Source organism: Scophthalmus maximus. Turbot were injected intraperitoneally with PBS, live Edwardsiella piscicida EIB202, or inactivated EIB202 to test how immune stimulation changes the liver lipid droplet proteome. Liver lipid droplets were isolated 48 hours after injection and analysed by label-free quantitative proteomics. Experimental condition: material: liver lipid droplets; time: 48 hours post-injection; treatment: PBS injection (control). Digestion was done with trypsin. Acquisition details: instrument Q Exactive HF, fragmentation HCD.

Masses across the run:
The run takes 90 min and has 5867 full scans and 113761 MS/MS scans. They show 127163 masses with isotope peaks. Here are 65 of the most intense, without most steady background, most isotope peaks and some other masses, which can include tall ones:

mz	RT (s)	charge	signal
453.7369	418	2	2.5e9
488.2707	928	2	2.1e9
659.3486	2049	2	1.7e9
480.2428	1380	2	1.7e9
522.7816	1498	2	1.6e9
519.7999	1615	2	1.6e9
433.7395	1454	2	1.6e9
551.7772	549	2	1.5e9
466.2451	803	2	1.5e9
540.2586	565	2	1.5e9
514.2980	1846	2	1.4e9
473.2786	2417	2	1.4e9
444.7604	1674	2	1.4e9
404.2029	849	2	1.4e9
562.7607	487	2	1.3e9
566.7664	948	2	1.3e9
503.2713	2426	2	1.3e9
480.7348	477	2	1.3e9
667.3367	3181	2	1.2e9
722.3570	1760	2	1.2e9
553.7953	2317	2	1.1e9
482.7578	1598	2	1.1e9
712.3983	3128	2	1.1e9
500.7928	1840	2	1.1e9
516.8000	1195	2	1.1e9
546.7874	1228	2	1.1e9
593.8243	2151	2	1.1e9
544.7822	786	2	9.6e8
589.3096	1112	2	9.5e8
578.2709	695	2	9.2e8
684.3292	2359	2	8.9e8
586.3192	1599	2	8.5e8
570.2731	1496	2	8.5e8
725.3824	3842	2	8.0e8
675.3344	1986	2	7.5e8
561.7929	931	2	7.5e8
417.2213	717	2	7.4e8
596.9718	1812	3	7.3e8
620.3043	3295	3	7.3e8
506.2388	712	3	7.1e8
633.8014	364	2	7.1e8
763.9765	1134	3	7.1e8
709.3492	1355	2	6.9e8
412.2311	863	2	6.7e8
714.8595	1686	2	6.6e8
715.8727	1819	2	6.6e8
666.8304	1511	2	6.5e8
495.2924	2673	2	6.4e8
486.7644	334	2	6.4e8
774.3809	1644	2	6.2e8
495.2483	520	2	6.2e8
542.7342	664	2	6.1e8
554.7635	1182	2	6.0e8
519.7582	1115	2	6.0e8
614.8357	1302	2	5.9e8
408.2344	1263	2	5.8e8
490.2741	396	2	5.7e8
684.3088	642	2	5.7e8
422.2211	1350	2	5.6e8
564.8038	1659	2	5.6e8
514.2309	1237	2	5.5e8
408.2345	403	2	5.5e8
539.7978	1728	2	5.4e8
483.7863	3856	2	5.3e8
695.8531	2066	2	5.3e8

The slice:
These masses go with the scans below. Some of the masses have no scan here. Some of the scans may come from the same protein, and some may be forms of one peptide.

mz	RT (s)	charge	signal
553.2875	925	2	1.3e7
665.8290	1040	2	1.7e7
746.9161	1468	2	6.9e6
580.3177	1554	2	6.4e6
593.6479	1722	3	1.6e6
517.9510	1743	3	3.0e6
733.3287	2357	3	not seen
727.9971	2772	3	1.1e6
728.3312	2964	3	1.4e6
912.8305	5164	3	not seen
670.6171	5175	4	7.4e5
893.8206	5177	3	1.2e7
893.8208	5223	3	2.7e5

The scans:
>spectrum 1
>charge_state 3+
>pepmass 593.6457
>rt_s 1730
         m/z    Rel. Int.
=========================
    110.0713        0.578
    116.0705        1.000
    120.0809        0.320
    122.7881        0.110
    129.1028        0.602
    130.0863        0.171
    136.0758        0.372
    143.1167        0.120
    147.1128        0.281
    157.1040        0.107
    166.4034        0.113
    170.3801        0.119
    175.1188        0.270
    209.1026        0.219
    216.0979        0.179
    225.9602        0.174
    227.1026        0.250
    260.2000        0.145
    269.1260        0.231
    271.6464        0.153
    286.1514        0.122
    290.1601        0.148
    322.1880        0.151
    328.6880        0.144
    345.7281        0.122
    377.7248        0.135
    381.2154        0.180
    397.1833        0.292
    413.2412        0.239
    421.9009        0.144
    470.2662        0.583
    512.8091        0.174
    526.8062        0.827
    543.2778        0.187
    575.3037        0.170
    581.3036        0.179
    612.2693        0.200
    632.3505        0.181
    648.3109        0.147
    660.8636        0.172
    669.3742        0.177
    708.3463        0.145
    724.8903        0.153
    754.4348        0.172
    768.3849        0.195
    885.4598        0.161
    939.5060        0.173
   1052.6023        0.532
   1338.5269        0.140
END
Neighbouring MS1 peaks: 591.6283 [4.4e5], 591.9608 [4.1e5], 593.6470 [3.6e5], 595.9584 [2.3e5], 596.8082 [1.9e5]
First choice: HAVPHLVANLPGGGQSQP
Certainty: 99%
Alternatives: n/a
Source protein: Putative catenin delta-1-like (SMAX5B_019785, A0A2U9BQZ3)
Ion assignments: y1 at 116.0705 | b2 at 209.1026 | b5^2 at 271.6464 | b7 at 754.4348 | b7^2 at 377.7248 | b8^2 at 413.2412 | b9 at 939.5060 | b9^2 at 470.2662 | b10 at 1052.6023 | b10^2 at 526.8062 | b13^2 at 632.3505 | b14^2 at 660.8636 | b15^2 at 724.8903 | y2-NH3 at 227.1026 | y7-H2O at 612.2693 | b3-H2O at 290.1601 | int. QS at 216.0979 | int. PGGG at 269.1260 | int. PGGGQ at 397.1833 | immonium H at 110.0713

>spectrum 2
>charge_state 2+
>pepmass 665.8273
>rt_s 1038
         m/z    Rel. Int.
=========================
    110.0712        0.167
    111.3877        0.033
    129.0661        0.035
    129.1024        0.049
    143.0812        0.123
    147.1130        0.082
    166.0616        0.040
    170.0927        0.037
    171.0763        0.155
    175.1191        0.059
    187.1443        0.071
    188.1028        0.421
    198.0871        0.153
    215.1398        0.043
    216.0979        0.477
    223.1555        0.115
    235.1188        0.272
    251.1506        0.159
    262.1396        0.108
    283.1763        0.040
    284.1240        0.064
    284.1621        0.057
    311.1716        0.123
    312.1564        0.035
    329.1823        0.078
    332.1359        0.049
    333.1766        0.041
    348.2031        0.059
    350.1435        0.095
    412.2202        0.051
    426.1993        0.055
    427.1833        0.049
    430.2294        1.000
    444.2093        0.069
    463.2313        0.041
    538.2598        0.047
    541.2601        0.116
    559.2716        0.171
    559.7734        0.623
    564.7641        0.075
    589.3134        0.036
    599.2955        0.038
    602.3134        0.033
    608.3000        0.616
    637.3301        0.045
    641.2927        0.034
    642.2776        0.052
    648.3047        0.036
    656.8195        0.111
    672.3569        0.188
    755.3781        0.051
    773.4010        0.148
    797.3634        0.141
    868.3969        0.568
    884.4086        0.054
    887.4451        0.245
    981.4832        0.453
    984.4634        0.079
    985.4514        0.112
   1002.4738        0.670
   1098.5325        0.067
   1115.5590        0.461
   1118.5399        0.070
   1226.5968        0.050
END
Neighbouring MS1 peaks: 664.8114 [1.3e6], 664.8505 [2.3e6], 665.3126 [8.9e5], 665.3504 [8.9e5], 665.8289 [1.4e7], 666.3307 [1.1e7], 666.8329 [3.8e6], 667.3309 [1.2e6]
First choice: NTLDNTLEPADK
Certainty: 99%
Alternatives: n/a
Source protein: Putative catenin delta-1-like (SMAX5B_019785, A0A2U9BQZ3)
Ion assignments: y1 at 147.1130 | y2 at 262.1396 | y3 at 333.1766 | y4 at 430.2294 | y5 at 559.2716 | y6 at 672.3569 | y7 at 773.4010 | y8 at 887.4451 | y9 at 1002.4738 | y10 at 1115.5590 | b2 at 216.0979 | b3 at 329.1823 | b4 at 444.2093 | y1-H2O at 129.1024 | y4-H2O at 412.2202 | y5-H2O at 541.2601 | y9-H2O at 984.4634 | y9-NH3 at 985.4514 | y10-NH3 at 1098.5325 | b2-H2O at 198.0871 | b3-H2O at 311.1716 | b3-NH3 at 312.1564 | b4-H2O at 426.1993 | b4-NH3 at 427.1833 | b6-H2O at 641.2927 | b6-NH3 at 642.2776 | a2 at 188.1028 | p-H2O^2 at 656.8195 | int. TL-CO at 187.1443 | int. TL at 215.1398 | int. PAD at 284.1240
Further peaks fit a co-eluting peptide: DPHLAC[Carbamidomethyl]VAYER (2+), giving y1 at 175.1191 | b3 at 350.1435 | b4 at 463.2313 | y4 at 538.2598 | y5 at 637.3301 | y6 at 797.3634 | y7 at 868.3969 | y8 at 981.4832 | y9 at 1118.5399

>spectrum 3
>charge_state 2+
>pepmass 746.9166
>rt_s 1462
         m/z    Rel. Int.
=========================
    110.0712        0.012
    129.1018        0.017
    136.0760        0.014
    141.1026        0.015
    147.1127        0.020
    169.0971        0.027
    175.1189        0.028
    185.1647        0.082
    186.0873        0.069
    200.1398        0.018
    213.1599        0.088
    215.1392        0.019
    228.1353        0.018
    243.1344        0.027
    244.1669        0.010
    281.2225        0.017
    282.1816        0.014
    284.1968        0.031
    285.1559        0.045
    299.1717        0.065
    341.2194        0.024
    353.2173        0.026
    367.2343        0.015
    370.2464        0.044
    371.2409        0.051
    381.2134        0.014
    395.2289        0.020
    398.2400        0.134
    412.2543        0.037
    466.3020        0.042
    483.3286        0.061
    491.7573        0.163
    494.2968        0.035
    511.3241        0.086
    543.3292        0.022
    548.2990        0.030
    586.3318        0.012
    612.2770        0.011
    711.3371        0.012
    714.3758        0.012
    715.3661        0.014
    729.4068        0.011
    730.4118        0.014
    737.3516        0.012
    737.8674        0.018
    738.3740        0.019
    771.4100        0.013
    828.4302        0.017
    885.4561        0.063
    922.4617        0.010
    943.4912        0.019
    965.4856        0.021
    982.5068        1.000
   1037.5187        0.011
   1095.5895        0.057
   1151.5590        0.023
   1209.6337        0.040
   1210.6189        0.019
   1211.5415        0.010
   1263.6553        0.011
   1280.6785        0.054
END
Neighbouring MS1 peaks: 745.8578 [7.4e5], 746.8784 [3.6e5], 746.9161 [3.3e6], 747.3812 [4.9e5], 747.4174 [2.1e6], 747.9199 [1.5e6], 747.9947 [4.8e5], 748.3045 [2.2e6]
First choice: LVANLPGGGQSQPVR
Certainty: 99%
Alternatives: n/a
Source protein: Putative catenin delta-1-like (SMAX5B_019785, A0A2U9BQZ3)
Ion assignments: y1 at 175.1189 | y3 at 371.2409 | y5 at 586.3318 | y7 at 771.4100 | y8 at 828.4302 | y9 at 885.4561 | y10 at 982.5068 | y10^2 at 491.7573 | y11 at 1095.5895 | y11^2 at 548.2990 | y12 at 1209.6337 | y13 at 1280.6785 | b2 at 213.1599 | b3 at 284.1968 | b4 at 398.2400 | b5 at 511.3241 | y10-NH3 at 965.4856 | y13-NH3 at 1263.6553 | b4-NH3 at 381.2134 | b5-NH3 at 494.2968 | a2 at 185.1647 | a4 at 370.2464 | a5 at 483.3286 | int. AN at 186.0873 | int. NL-CO at 200.1398 | int. NL at 228.1353 | int. VAN at 285.1559 | int. ANL at 299.1717

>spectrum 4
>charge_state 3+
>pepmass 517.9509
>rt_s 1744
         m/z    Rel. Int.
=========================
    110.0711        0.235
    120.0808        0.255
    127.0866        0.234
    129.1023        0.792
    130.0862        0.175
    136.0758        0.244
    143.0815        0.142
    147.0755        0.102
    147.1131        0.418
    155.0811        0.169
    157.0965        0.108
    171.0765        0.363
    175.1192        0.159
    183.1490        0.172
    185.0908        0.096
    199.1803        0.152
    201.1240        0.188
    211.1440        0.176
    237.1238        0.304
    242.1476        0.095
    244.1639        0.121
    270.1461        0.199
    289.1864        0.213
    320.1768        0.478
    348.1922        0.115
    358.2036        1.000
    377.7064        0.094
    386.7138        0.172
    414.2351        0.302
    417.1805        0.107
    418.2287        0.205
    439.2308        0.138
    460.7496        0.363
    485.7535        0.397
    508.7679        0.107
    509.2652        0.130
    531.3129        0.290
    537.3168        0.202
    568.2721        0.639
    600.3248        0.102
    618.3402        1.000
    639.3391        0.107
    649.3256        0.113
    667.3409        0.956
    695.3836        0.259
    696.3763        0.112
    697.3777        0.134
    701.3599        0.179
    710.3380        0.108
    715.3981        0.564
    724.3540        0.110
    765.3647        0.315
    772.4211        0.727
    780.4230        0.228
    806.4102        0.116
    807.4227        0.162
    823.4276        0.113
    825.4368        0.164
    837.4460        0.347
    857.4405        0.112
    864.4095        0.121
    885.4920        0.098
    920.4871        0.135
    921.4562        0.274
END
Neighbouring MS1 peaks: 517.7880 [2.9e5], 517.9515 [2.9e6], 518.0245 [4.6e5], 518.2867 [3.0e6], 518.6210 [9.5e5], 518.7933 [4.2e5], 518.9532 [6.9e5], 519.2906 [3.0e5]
First choice: STLHEVLGPSLEAAK
Certainty: 99%
Alternatives: n/a
Source protein: Putative catenin delta-1-like (SMAX5B_019785, A0A2U9BQZ3)
Ion assignments: y1 at 147.1131 | y3 at 289.1864 | y4 at 418.2287 | y5 at 531.3129 | y6 at 618.3402 | y7 at 715.3981 | y7^2 at 358.2036 | y8 at 772.4211 | y8^2 at 386.7138 | b4 at 439.2308 | b5 at 568.2721 | b6 at 667.3409 | b7 at 780.4230 | b8 at 837.4460 | y1-H2O at 129.1023 | y1-NH3 at 130.0862 | y2-NH3 at 201.1240 | y8-H2O^2 at 377.7064 | b2-H2O at 171.0765 | b6-H2O at 649.3256 | int. GP-CO at 127.0866 | int. AA at 143.0815 | int. GP at 155.0811 | int. PS-CO at 157.0965 | int. PS at 185.0908 | immonium H at 110.0711

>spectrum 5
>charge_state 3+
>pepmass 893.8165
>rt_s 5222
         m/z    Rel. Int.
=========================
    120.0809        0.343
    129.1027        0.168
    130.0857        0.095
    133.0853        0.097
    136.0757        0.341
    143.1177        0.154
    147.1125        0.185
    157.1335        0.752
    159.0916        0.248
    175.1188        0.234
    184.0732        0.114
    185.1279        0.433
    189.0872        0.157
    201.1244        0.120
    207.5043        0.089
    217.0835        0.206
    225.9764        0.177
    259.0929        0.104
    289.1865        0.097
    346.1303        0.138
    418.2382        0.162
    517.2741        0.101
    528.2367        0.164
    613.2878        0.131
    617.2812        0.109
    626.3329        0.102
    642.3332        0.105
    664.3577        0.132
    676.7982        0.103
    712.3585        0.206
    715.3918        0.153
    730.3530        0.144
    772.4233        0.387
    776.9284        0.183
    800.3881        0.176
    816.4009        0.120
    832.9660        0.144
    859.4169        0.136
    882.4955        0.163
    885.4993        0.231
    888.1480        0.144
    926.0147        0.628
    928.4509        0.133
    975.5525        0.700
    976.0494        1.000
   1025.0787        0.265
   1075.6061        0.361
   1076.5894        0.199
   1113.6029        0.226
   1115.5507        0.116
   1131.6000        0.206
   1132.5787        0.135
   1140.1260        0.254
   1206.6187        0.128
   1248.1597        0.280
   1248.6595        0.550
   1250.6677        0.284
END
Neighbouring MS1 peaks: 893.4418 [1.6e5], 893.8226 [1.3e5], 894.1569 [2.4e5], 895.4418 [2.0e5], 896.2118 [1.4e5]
Against scan 4, this peptide measures about 1127.60 Da heavier. The peaks in common include that scan's y1, y3, y7 and y8.
First choice: ALSEETVVSVLSTLHEVLGPSLEAAK
Certainty: 99%
Alternatives: n/a
Source protein: Putative catenin delta-1-like (SMAX5B_019785, A0A2U9BQZ3)
Ion assignments: y1 at 147.1125 | y3 at 289.1865 | y7 at 715.3918 | y8 at 772.4233 | y9 at 885.4993 | y11 at 1113.6029 | y12 at 1250.6677 | y16^2 at 832.9660 | y17^2 at 882.4955 | y18^2 at 926.0147 | y19^2 at 975.5525 | y20^2 at 1025.0787 | y21^2 at 1075.6061 | y22^2 at 1140.1260 | y24^2 at 1248.1597 | b2 at 185.1279 | b7 at 730.3530 | b22^2 at 1131.6000 | y1-H2O at 129.1027 | y1-NH3 at 130.0857 | y2-NH3 at 201.1244 | b6-H2O at 613.2878 | b7-H2O at 712.3585 | a2 at 157.1335 | p-NH3^3 at 888.1480 | int. ST at 189.0872 | int. EE at 259.0929 | y19^2 iso1 at 976.0494 | y24^2 iso1 at 1248.6595

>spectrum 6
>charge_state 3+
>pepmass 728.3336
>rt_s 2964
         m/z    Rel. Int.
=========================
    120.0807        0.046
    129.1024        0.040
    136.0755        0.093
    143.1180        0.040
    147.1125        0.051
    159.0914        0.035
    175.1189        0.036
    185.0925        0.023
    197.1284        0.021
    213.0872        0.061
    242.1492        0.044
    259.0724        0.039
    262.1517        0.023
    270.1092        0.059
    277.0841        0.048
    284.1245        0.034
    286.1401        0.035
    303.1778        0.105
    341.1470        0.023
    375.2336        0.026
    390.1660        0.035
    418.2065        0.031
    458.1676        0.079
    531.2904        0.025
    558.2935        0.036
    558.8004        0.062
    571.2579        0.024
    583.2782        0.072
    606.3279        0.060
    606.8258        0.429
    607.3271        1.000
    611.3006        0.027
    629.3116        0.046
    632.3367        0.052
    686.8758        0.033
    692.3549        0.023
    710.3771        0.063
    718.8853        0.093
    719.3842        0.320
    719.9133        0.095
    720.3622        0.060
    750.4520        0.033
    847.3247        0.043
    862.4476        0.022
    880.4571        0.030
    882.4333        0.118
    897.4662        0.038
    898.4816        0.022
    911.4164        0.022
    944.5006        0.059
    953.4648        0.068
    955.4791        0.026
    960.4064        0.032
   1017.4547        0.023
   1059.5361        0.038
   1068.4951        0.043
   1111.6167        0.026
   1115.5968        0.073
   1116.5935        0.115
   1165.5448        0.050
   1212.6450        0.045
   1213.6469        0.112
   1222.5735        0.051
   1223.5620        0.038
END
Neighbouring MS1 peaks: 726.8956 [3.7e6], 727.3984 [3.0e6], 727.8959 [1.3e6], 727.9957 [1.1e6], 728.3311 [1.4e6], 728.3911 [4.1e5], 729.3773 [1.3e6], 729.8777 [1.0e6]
First choice: EM[Oxidation]IPMNDLGPDAYSTLDQR with an M+1 precursor
Certainty: 98%
Alternatives: n/a
Source protein: Putative catenin delta-1-like (SMAX5B_019785, A0A2U9BQZ3)
Ion assignments: y1 at 175.1189 | y2 at 303.1778 | y3 at 418.2065 | y4 at 531.2904 | y5 at 632.3367 | y7 at 882.4333 | y8 at 953.4648 | y9 at 1068.4951 | y10 at 1165.5448 | y10^2 at 583.2782 | y11 at 1222.5735 | b2 at 277.0841 | b3 at 390.1660 | b7 at 847.3247 | b8 at 960.4064 | b9 at 1017.4547 | b2-CH4SO at 213.0872 | b2-H2O at 259.0724 | int. GPD at 270.1092 | int. PDA at 284.1245 | int. DLG at 286.1401 | int. GPDA at 341.1470 | int. PMND at 458.1676 | int. PMNDL at 571.2579 | immonium Y at 136.0755

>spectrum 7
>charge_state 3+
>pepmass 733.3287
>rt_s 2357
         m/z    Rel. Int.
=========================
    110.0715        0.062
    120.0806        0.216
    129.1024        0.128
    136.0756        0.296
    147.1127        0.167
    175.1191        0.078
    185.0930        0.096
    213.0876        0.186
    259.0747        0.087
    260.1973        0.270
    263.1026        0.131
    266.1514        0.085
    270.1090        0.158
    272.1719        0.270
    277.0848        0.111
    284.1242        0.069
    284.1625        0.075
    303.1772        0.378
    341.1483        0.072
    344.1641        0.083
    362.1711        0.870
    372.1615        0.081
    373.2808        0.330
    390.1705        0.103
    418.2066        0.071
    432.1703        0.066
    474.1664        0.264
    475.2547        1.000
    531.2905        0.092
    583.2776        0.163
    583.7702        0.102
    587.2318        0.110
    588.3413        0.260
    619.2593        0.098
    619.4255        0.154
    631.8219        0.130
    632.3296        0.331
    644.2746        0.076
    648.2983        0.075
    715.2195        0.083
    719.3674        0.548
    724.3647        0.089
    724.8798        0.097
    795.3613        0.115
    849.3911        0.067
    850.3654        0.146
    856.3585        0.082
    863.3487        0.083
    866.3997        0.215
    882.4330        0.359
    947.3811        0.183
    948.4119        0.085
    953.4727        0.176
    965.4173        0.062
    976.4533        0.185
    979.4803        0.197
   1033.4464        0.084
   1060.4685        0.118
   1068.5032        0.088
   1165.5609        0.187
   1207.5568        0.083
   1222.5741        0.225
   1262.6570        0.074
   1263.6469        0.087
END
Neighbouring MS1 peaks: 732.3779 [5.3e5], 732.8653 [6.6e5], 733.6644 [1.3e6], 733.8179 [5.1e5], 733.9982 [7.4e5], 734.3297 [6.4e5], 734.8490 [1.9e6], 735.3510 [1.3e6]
First choice: EM[Oxidation]IPM[Oxidation]NDLGPDAYSTLDQR
Certainty: 99%
Alternatives: n/a
Source protein: Putative catenin delta-1-like (SMAX5B_019785, A0A2U9BQZ3)
Ion assignments: y1 at 175.1191 | y2 at 303.1772 | y3 at 418.2066 | y4 at 531.2905 | y4^2 at 266.1514 | y5 at 632.3296 | y6 at 719.3674 | y7 at 882.4330 | y8 at 953.4727 | y9 at 1068.5032 | y10 at 1165.5609 | y10^2 at 583.2776 | y11 at 1222.5741 | b2 at 277.0848 | b3 at 390.1705 | b9 at 1033.4464 | b2-CH4SO at 213.0876 | b2-H2O at 259.0747 | b3-H2O at 372.1615 | a3 at 362.1711 | int. GPD at 270.1090 | int. PDA at 284.1242 | int. GPDA at 341.1483 | int. PM[Oxidation]ND at 474.1664 | int. PM[Oxidation]NDLG at 644.2746 | immonium Y at 136.0756

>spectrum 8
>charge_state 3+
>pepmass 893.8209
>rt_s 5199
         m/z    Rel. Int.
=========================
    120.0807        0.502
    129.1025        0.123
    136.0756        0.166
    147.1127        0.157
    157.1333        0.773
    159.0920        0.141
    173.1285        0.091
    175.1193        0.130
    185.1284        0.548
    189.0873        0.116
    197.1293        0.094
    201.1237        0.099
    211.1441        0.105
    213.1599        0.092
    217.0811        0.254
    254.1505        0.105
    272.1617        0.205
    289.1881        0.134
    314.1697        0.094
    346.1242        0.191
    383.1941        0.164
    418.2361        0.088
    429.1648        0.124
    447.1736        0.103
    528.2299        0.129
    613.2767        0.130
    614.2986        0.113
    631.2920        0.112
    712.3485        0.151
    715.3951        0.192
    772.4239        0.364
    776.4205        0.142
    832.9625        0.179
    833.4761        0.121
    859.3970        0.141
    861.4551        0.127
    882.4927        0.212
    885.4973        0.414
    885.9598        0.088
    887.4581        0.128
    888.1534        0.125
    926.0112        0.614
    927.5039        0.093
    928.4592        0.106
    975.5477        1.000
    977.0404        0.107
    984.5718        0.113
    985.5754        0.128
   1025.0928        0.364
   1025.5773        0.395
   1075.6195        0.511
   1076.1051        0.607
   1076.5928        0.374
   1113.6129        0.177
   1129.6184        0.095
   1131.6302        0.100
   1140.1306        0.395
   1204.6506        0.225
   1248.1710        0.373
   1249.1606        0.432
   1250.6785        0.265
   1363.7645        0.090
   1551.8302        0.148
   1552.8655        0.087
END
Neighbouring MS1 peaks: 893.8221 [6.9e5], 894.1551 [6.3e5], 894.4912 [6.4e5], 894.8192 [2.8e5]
Same precursor as scan 5 and at about the same time. Recurring here: scan 5's y16^2, y17^2, y18^2, y19^2, y20^2, y21^2, y22^2 and y24^2.
First choice: ALSEETVVSVLSTLHEVLGPSLEAAK
Certainty: 99%
Alternatives: n/a
Source protein: Putative catenin delta-1-like (SMAX5B_019785, A0A2U9BQZ3)
Ion assignments: y1 at 147.1127 | y3 at 289.1881 | y4 at 418.2361 | y7 at 715.3951 | y8 at 772.4239 | y9 at 885.4973 | y10 at 984.5718 | y11 at 1113.6129 | y12 at 1250.6785 | y13 at 1363.7645 | y15 at 1551.8302 | y15^2 at 776.4205 | y16^2 at 832.9625 | y17^2 at 882.4927 | y18^2 at 926.0112 | y19^2 at 975.5477 | y20^2 at 1025.0928 | y21^2 at 1075.6195 | y22^2 at 1140.1306 | y23^2 at 1204.6506 | y24^2 at 1248.1710 | b2 at 185.1284 | b3 at 272.1617 | b6 at 631.2920 | b22^2 at 1131.6302 | y1-H2O at 129.1025 | y2-NH3 at 201.1237 | b3-H2O at 254.1505 | b4-H2O at 383.1941 | b6-H2O at 613.2767 | b7-H2O at 712.3485 | a2 at 157.1333 | p-NH3^3 at 888.1534 | int. ST at 189.0873 | int. VL at 213.1599 | int. SE at 217.0811 | int. LEA at 314.1697 | int. SEE at 346.1242 | int. SEET at 447.1736 | y10 iso1 at 985.5754

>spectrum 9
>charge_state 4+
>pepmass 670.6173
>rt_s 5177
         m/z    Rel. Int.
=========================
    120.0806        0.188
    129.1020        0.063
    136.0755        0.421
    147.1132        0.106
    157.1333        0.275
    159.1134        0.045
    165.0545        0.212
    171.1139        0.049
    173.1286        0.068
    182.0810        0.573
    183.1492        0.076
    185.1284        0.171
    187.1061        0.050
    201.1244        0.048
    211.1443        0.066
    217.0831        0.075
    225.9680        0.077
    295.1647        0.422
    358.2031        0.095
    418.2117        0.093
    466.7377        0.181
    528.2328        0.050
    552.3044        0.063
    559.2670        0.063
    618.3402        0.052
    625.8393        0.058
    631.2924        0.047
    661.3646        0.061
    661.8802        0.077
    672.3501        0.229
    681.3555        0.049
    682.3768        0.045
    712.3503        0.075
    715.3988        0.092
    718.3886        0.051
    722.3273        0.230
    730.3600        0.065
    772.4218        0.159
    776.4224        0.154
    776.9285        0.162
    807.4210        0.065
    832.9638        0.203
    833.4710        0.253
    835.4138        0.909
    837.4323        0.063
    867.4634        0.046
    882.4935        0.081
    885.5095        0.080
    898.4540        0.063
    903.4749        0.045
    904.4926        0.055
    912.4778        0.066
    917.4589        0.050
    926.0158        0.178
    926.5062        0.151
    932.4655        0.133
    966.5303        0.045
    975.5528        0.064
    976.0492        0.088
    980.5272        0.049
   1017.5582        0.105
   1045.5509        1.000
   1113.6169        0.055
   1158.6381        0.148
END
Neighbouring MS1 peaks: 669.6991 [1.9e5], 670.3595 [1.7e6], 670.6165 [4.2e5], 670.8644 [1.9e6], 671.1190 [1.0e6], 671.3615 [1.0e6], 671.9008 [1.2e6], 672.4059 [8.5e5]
The same neutral mass as scan 8, in a different charge state and at about the same time. Shared peaks include scan 8's y8, y9, y11, y15^2, y16^2, y17^2, y18^2 and y19^2.
First choice: ALSEETVVSVLSTLHEVLGPSLEAAK
Certainty: 99%
Alternatives: n/a
Source protein: Putative catenin delta-1-like (SMAX5B_019785, A0A2U9BQZ3)
Ion assignments: y1 at 147.1132 | y6 at 618.3402 | y7 at 715.3988 | y7^2 at 358.2031 | y8 at 772.4218 | y9 at 885.5095 | y11 at 1113.6169 | y12^2 at 625.8393 | y13^2 at 682.3768 | y15^2 at 776.4224 | y16^2 at 832.9638 | y17^2 at 882.4935 | y18^2 at 926.0158 | y19^2 at 975.5528 | b2 at 185.1284 | b6 at 631.2924 | b7 at 730.3600 | y1-H2O at 129.1020 | y2-NH3 at 201.1244 | b7-H2O at 712.3503 | b9-H2O at 898.4540 | a2 at 157.1333 | y15^2 iso1 at 776.9285 | y16^2 iso1 at 833.4710 | y19^2 iso1 at 976.0492

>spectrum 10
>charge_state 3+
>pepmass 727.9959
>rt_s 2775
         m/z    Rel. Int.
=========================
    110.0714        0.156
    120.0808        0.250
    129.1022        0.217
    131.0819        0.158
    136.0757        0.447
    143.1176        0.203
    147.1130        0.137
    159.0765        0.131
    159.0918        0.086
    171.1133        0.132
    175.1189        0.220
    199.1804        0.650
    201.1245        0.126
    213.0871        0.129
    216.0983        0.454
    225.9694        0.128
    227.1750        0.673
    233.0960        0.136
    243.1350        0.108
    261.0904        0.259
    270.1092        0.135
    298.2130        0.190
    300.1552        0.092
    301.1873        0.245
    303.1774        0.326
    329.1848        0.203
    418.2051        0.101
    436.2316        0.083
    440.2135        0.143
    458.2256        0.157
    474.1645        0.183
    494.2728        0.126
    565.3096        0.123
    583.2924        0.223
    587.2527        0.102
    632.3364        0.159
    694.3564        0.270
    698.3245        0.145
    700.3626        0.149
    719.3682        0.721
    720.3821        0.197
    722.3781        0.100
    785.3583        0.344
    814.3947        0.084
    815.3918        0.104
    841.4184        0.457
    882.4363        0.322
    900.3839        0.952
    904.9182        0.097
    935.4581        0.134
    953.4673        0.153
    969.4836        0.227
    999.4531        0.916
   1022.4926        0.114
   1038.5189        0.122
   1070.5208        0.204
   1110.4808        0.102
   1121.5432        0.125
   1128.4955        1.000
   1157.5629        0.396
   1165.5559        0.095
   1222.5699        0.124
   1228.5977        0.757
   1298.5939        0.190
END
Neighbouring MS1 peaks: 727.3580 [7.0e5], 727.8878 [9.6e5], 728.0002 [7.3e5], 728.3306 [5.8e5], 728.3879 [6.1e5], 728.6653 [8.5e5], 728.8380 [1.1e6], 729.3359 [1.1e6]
Against scan 7, this peptide measures about 16.00 Da lighter. Shared peaks include scan 7's y2, y3, y5, y6, y7, y8, y10 and y11. Moved by the same mass: scan 7's b2 to 261.0904.
First choice: EMIPM[Oxidation]NDLGPDAYSTLDQR
Certainty: 99%
Alternatives: n/a
Source protein: Putative catenin delta-1-like (SMAX5B_019785, A0A2U9BQZ3)
Ion assignments: y1 at 175.1189 | y2 at 303.1774 | y3 at 418.2051 | y5 at 632.3364 | y6 at 719.3682 | y7 at 882.4363 | y8 at 953.4673 | y10 at 1165.5559 | y11 at 1222.5699 | y16^2 at 904.9182 | b2 at 261.0904 | y8-H2O at 935.4581 | a2 at 233.0960 | int. GPD at 270.1092 | int. PM[Oxidation]ND at 474.1645 | int. PM[Oxidation]NDL at 587.2527 | immonium Y at 136.0757
Further peaks fit a co-eluting peptide: SAGLEVDSDFGGFR (2+), giving b2 at 159.0765 | b3 at 216.0983 | b4 at 329.1848 | y4 at 436.2316 | b5 at 458.2256 | y6 at 698.3245 | y7 at 785.3583 | y8 at 900.3839 | y9 at 999.4531 | y10 at 1128.4955 | y12 at 1298.5939

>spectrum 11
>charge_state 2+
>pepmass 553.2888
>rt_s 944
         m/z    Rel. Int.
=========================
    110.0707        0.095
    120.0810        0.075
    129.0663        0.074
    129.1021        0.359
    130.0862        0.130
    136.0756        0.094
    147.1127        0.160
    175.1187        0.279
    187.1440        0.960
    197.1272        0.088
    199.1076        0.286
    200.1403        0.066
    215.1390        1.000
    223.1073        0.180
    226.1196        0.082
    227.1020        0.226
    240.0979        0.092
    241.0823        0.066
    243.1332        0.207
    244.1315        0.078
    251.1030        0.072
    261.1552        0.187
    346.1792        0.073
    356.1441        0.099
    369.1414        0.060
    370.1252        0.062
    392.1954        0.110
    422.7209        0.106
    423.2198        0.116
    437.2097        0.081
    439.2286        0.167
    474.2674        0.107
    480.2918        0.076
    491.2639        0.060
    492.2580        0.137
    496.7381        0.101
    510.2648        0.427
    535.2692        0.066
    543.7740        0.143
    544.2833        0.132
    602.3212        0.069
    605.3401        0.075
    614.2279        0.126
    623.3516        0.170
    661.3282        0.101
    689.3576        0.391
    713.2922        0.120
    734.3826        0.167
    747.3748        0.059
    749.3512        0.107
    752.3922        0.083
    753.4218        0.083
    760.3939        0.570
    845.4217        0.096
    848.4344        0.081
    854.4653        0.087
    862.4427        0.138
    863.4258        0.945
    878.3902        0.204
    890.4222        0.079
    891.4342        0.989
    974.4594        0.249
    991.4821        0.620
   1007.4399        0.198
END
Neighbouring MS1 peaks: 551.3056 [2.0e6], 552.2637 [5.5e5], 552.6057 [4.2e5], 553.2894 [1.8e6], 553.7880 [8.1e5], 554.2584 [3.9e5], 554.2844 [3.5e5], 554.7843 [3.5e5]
First choice: TLMASQGIER
Certainty: 99%
Alternatives: n/a
Source protein: Putative catenin delta-1-like (SMAX5B_019785, A0A2U9BQZ3)
Ion assignments: y1 at 175.1187 | y4 at 474.2674 | y5 at 602.3212 | y6 at 689.3576 | y7 at 760.3939 | y8 at 891.4342 | b2 at 215.1390 | b3 at 346.1792 | b2-H2O at 197.1272 | a2 at 187.1440 | p-H2O^2 at 544.2833

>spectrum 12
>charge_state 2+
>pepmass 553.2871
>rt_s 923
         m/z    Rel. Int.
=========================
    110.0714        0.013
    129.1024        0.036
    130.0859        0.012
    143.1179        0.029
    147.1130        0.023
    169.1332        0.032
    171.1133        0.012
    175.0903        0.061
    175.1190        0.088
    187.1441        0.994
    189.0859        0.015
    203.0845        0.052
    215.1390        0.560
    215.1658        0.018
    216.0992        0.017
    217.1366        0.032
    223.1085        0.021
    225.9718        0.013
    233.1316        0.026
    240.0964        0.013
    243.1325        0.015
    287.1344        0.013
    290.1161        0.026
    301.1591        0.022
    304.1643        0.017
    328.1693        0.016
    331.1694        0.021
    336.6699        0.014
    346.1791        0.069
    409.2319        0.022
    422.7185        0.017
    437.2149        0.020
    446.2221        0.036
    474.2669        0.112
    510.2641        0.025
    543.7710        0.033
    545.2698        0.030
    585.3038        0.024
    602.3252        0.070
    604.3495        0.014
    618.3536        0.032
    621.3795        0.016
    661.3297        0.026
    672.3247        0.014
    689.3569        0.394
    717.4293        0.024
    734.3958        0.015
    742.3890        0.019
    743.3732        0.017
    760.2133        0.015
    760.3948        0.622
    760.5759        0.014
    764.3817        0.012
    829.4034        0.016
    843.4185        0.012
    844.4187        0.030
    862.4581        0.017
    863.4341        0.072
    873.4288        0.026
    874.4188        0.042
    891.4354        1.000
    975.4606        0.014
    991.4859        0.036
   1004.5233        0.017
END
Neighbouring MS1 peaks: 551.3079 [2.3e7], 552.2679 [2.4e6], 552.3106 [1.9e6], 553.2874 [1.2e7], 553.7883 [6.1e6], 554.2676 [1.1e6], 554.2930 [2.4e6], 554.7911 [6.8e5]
The same precursor as scan 11 and at about the same time. Recurring here: that scan's b2, b3, y1, y4, y5, y6, y7 and y8.
First choice: TLMASQGIER
Certainty: 99%
Alternatives: n/a
Source protein: Putative catenin delta-1-like (SMAX5B_019785, A0A2U9BQZ3)
Ion assignments: y1 at 175.1190 | y2 at 304.1643 | y4 at 474.2669 | y5 at 602.3252 | y6 at 689.3569 | y7 at 760.3948 | y8 at 891.4354 | y8^2 at 446.2221 | y9 at 1004.5233 | b2 at 215.1390 | b3 at 346.1791 | y2-NH3 at 287.1344 | y5-NH3 at 585.3038 | y6-NH3 at 672.3247 | y6-NH3^2 at 336.6699 | y7-H2O at 742.3890 | y7-NH3 at 743.3732 | y8-H2O at 873.4288 | y8-H2O^2 at 437.2149 | b3-H2O at 328.1693 | a2 at 187.1441 | int. GI-CO at 143.1179 | int. GI at 171.1133 | int. MA-CO at 175.0903 | int. MA at 203.0845 | int. SQ at 216.0992 | int. IE at 243.1325 | int. MAS at 290.1161

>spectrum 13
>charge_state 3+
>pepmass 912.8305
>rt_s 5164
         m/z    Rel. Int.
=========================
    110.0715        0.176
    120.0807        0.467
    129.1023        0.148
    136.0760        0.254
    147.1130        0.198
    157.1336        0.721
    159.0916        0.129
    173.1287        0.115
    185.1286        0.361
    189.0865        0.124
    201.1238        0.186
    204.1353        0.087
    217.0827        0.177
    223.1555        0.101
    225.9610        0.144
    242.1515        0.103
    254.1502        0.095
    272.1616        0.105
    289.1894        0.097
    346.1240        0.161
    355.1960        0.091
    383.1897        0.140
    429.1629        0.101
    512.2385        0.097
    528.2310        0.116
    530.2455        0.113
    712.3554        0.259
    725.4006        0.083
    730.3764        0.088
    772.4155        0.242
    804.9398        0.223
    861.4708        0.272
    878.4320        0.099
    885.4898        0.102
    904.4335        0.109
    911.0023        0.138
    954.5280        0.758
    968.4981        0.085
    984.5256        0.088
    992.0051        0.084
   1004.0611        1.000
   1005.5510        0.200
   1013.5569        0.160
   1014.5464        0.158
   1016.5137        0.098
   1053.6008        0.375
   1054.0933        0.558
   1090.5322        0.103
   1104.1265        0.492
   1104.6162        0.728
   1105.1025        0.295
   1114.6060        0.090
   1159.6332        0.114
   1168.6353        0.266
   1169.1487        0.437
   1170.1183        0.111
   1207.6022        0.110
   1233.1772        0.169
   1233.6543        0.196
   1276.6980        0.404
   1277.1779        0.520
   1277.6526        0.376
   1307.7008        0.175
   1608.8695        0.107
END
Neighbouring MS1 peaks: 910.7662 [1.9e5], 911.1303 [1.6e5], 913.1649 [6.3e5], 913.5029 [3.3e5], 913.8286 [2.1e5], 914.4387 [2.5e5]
Compared with scan 8, this peptide measures about 57.03 Da heavier. The peaks in common include that scan's b2, b3, y1, y3, y8 and y9. Moved by the same mass, divided by the ion's charge: that scan's y12 to 1307.7008, y15 to 1608.8695, y15^2 to 804.9398, y16^2 to 861.4708, y17^2 to 911.0023.
First choice: ALSEETVVSVLSTLH[Carbamidomethyl]EVLGPSLEAAK
Certainty: 55%
Alternatives: ALSEETVVSVLSTLHE[Carbamidomethyl]VLGPSLEAAK [10%]; ALSEETVVSVLSTLHEVLGPSLE[Carbamidomethyl]AAK [5%]
Positional isomers that this scan does not fully resolve.
Source protein: Putative catenin delta-1-like (SMAX5B_019785, A0A2U9BQZ3), if the peptide is right
Ion assignments (top candidate): y1 at 147.1130 | y3 at 289.1894 | y8 at 772.4155 | y9 at 885.4898 | y12 at 1307.7008 | y15 at 1608.8695 | y15^2 at 804.9398 | y16^2 at 861.4708 | y17^2 at 911.0023 | y18^2 at 954.5280 | y19^2 at 1004.0611 | y20^2 at 1053.6008 | y21^2 at 1104.1265 | y22^2 at 1168.6353 | y23^2 at 1233.1772 | y24^2 at 1276.6980 | b2 at 185.1286 | b3 at 272.1616 | b5 at 530.2455 | y1-H2O at 129.1023 | y2-NH3 at 201.1238 | y22-H2O^2 at 1159.6332 | b3-H2O at 254.1502 | b4-H2O at 383.1897 | b5-H2O at 512.2385 | b7-H2O at 712.3554 | a2 at 157.1336 | int. ST at 189.0865 | int. SE at 217.0827 | int. SEE at 346.1240 | int. LGPS at 355.1960 | immonium H at 110.0715 | y20^2 iso1 at 1054.0933

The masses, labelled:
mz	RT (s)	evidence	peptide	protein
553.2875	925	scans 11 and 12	TLMASQGIER	Putative catenin delta-1-like (A0A2U9BQZ3)
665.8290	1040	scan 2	NTLDNTLEPADK	Putative catenin delta-1-like (A0A2U9BQZ3)
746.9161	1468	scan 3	LVANLPGGGQSQPVR	Putative catenin delta-1-like (A0A2U9BQZ3)
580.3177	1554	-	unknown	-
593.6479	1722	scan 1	HAVPHLVANLPGGGQSQP	Putative catenin delta-1-like (A0A2U9BQZ3)
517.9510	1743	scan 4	STLHEVLGPSLEAAK	Putative catenin delta-1-like (A0A2U9BQZ3)
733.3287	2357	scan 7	EM[Oxidation]IPM[Oxidation]NDLGPDAYSTLDQR	Putative catenin delta-1-like (A0A2U9BQZ3)
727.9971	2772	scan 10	EMIPM[Oxidation]NDLGPDAYSTLDQR	Putative catenin delta-1-like (A0A2U9BQZ3)
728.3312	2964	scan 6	EM[Oxidation]IPMNDLGPDAYSTLDQR with an M+1 precursor	Putative catenin delta-1-like (A0A2U9BQZ3)
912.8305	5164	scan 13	ALSEETVVSVLSTLH[Carbamidomethyl]EVLGPSLEAAK (uncertain)	Putative catenin delta-1-like (A0A2U9BQZ3), if the peptide is right
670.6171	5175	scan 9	ALSEETVVSVLSTLHEVLGPSLEAAK	Putative catenin delta-1-like (A0A2U9BQZ3)
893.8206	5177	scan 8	ALSEETVVSVLSTLHEVLGPSLEAAK	Putative catenin delta-1-like (A0A2U9BQZ3)
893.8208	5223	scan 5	ALSEETVVSVLSTLHEVLGPSLEAAK	Putative catenin delta-1-like (A0A2U9BQZ3)

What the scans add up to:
- Scans 1, 2, 3, 4, 5, 6, 7, 8, 9, 10, 11 and 12: 7 peptides of Putative catenin delta-1-like (SMAX5B_019785, A0A2U9BQZ3). These scans cover residues 738-793, 872-890 and 894-905 of its 946 residues. Scan 13 may belong here too.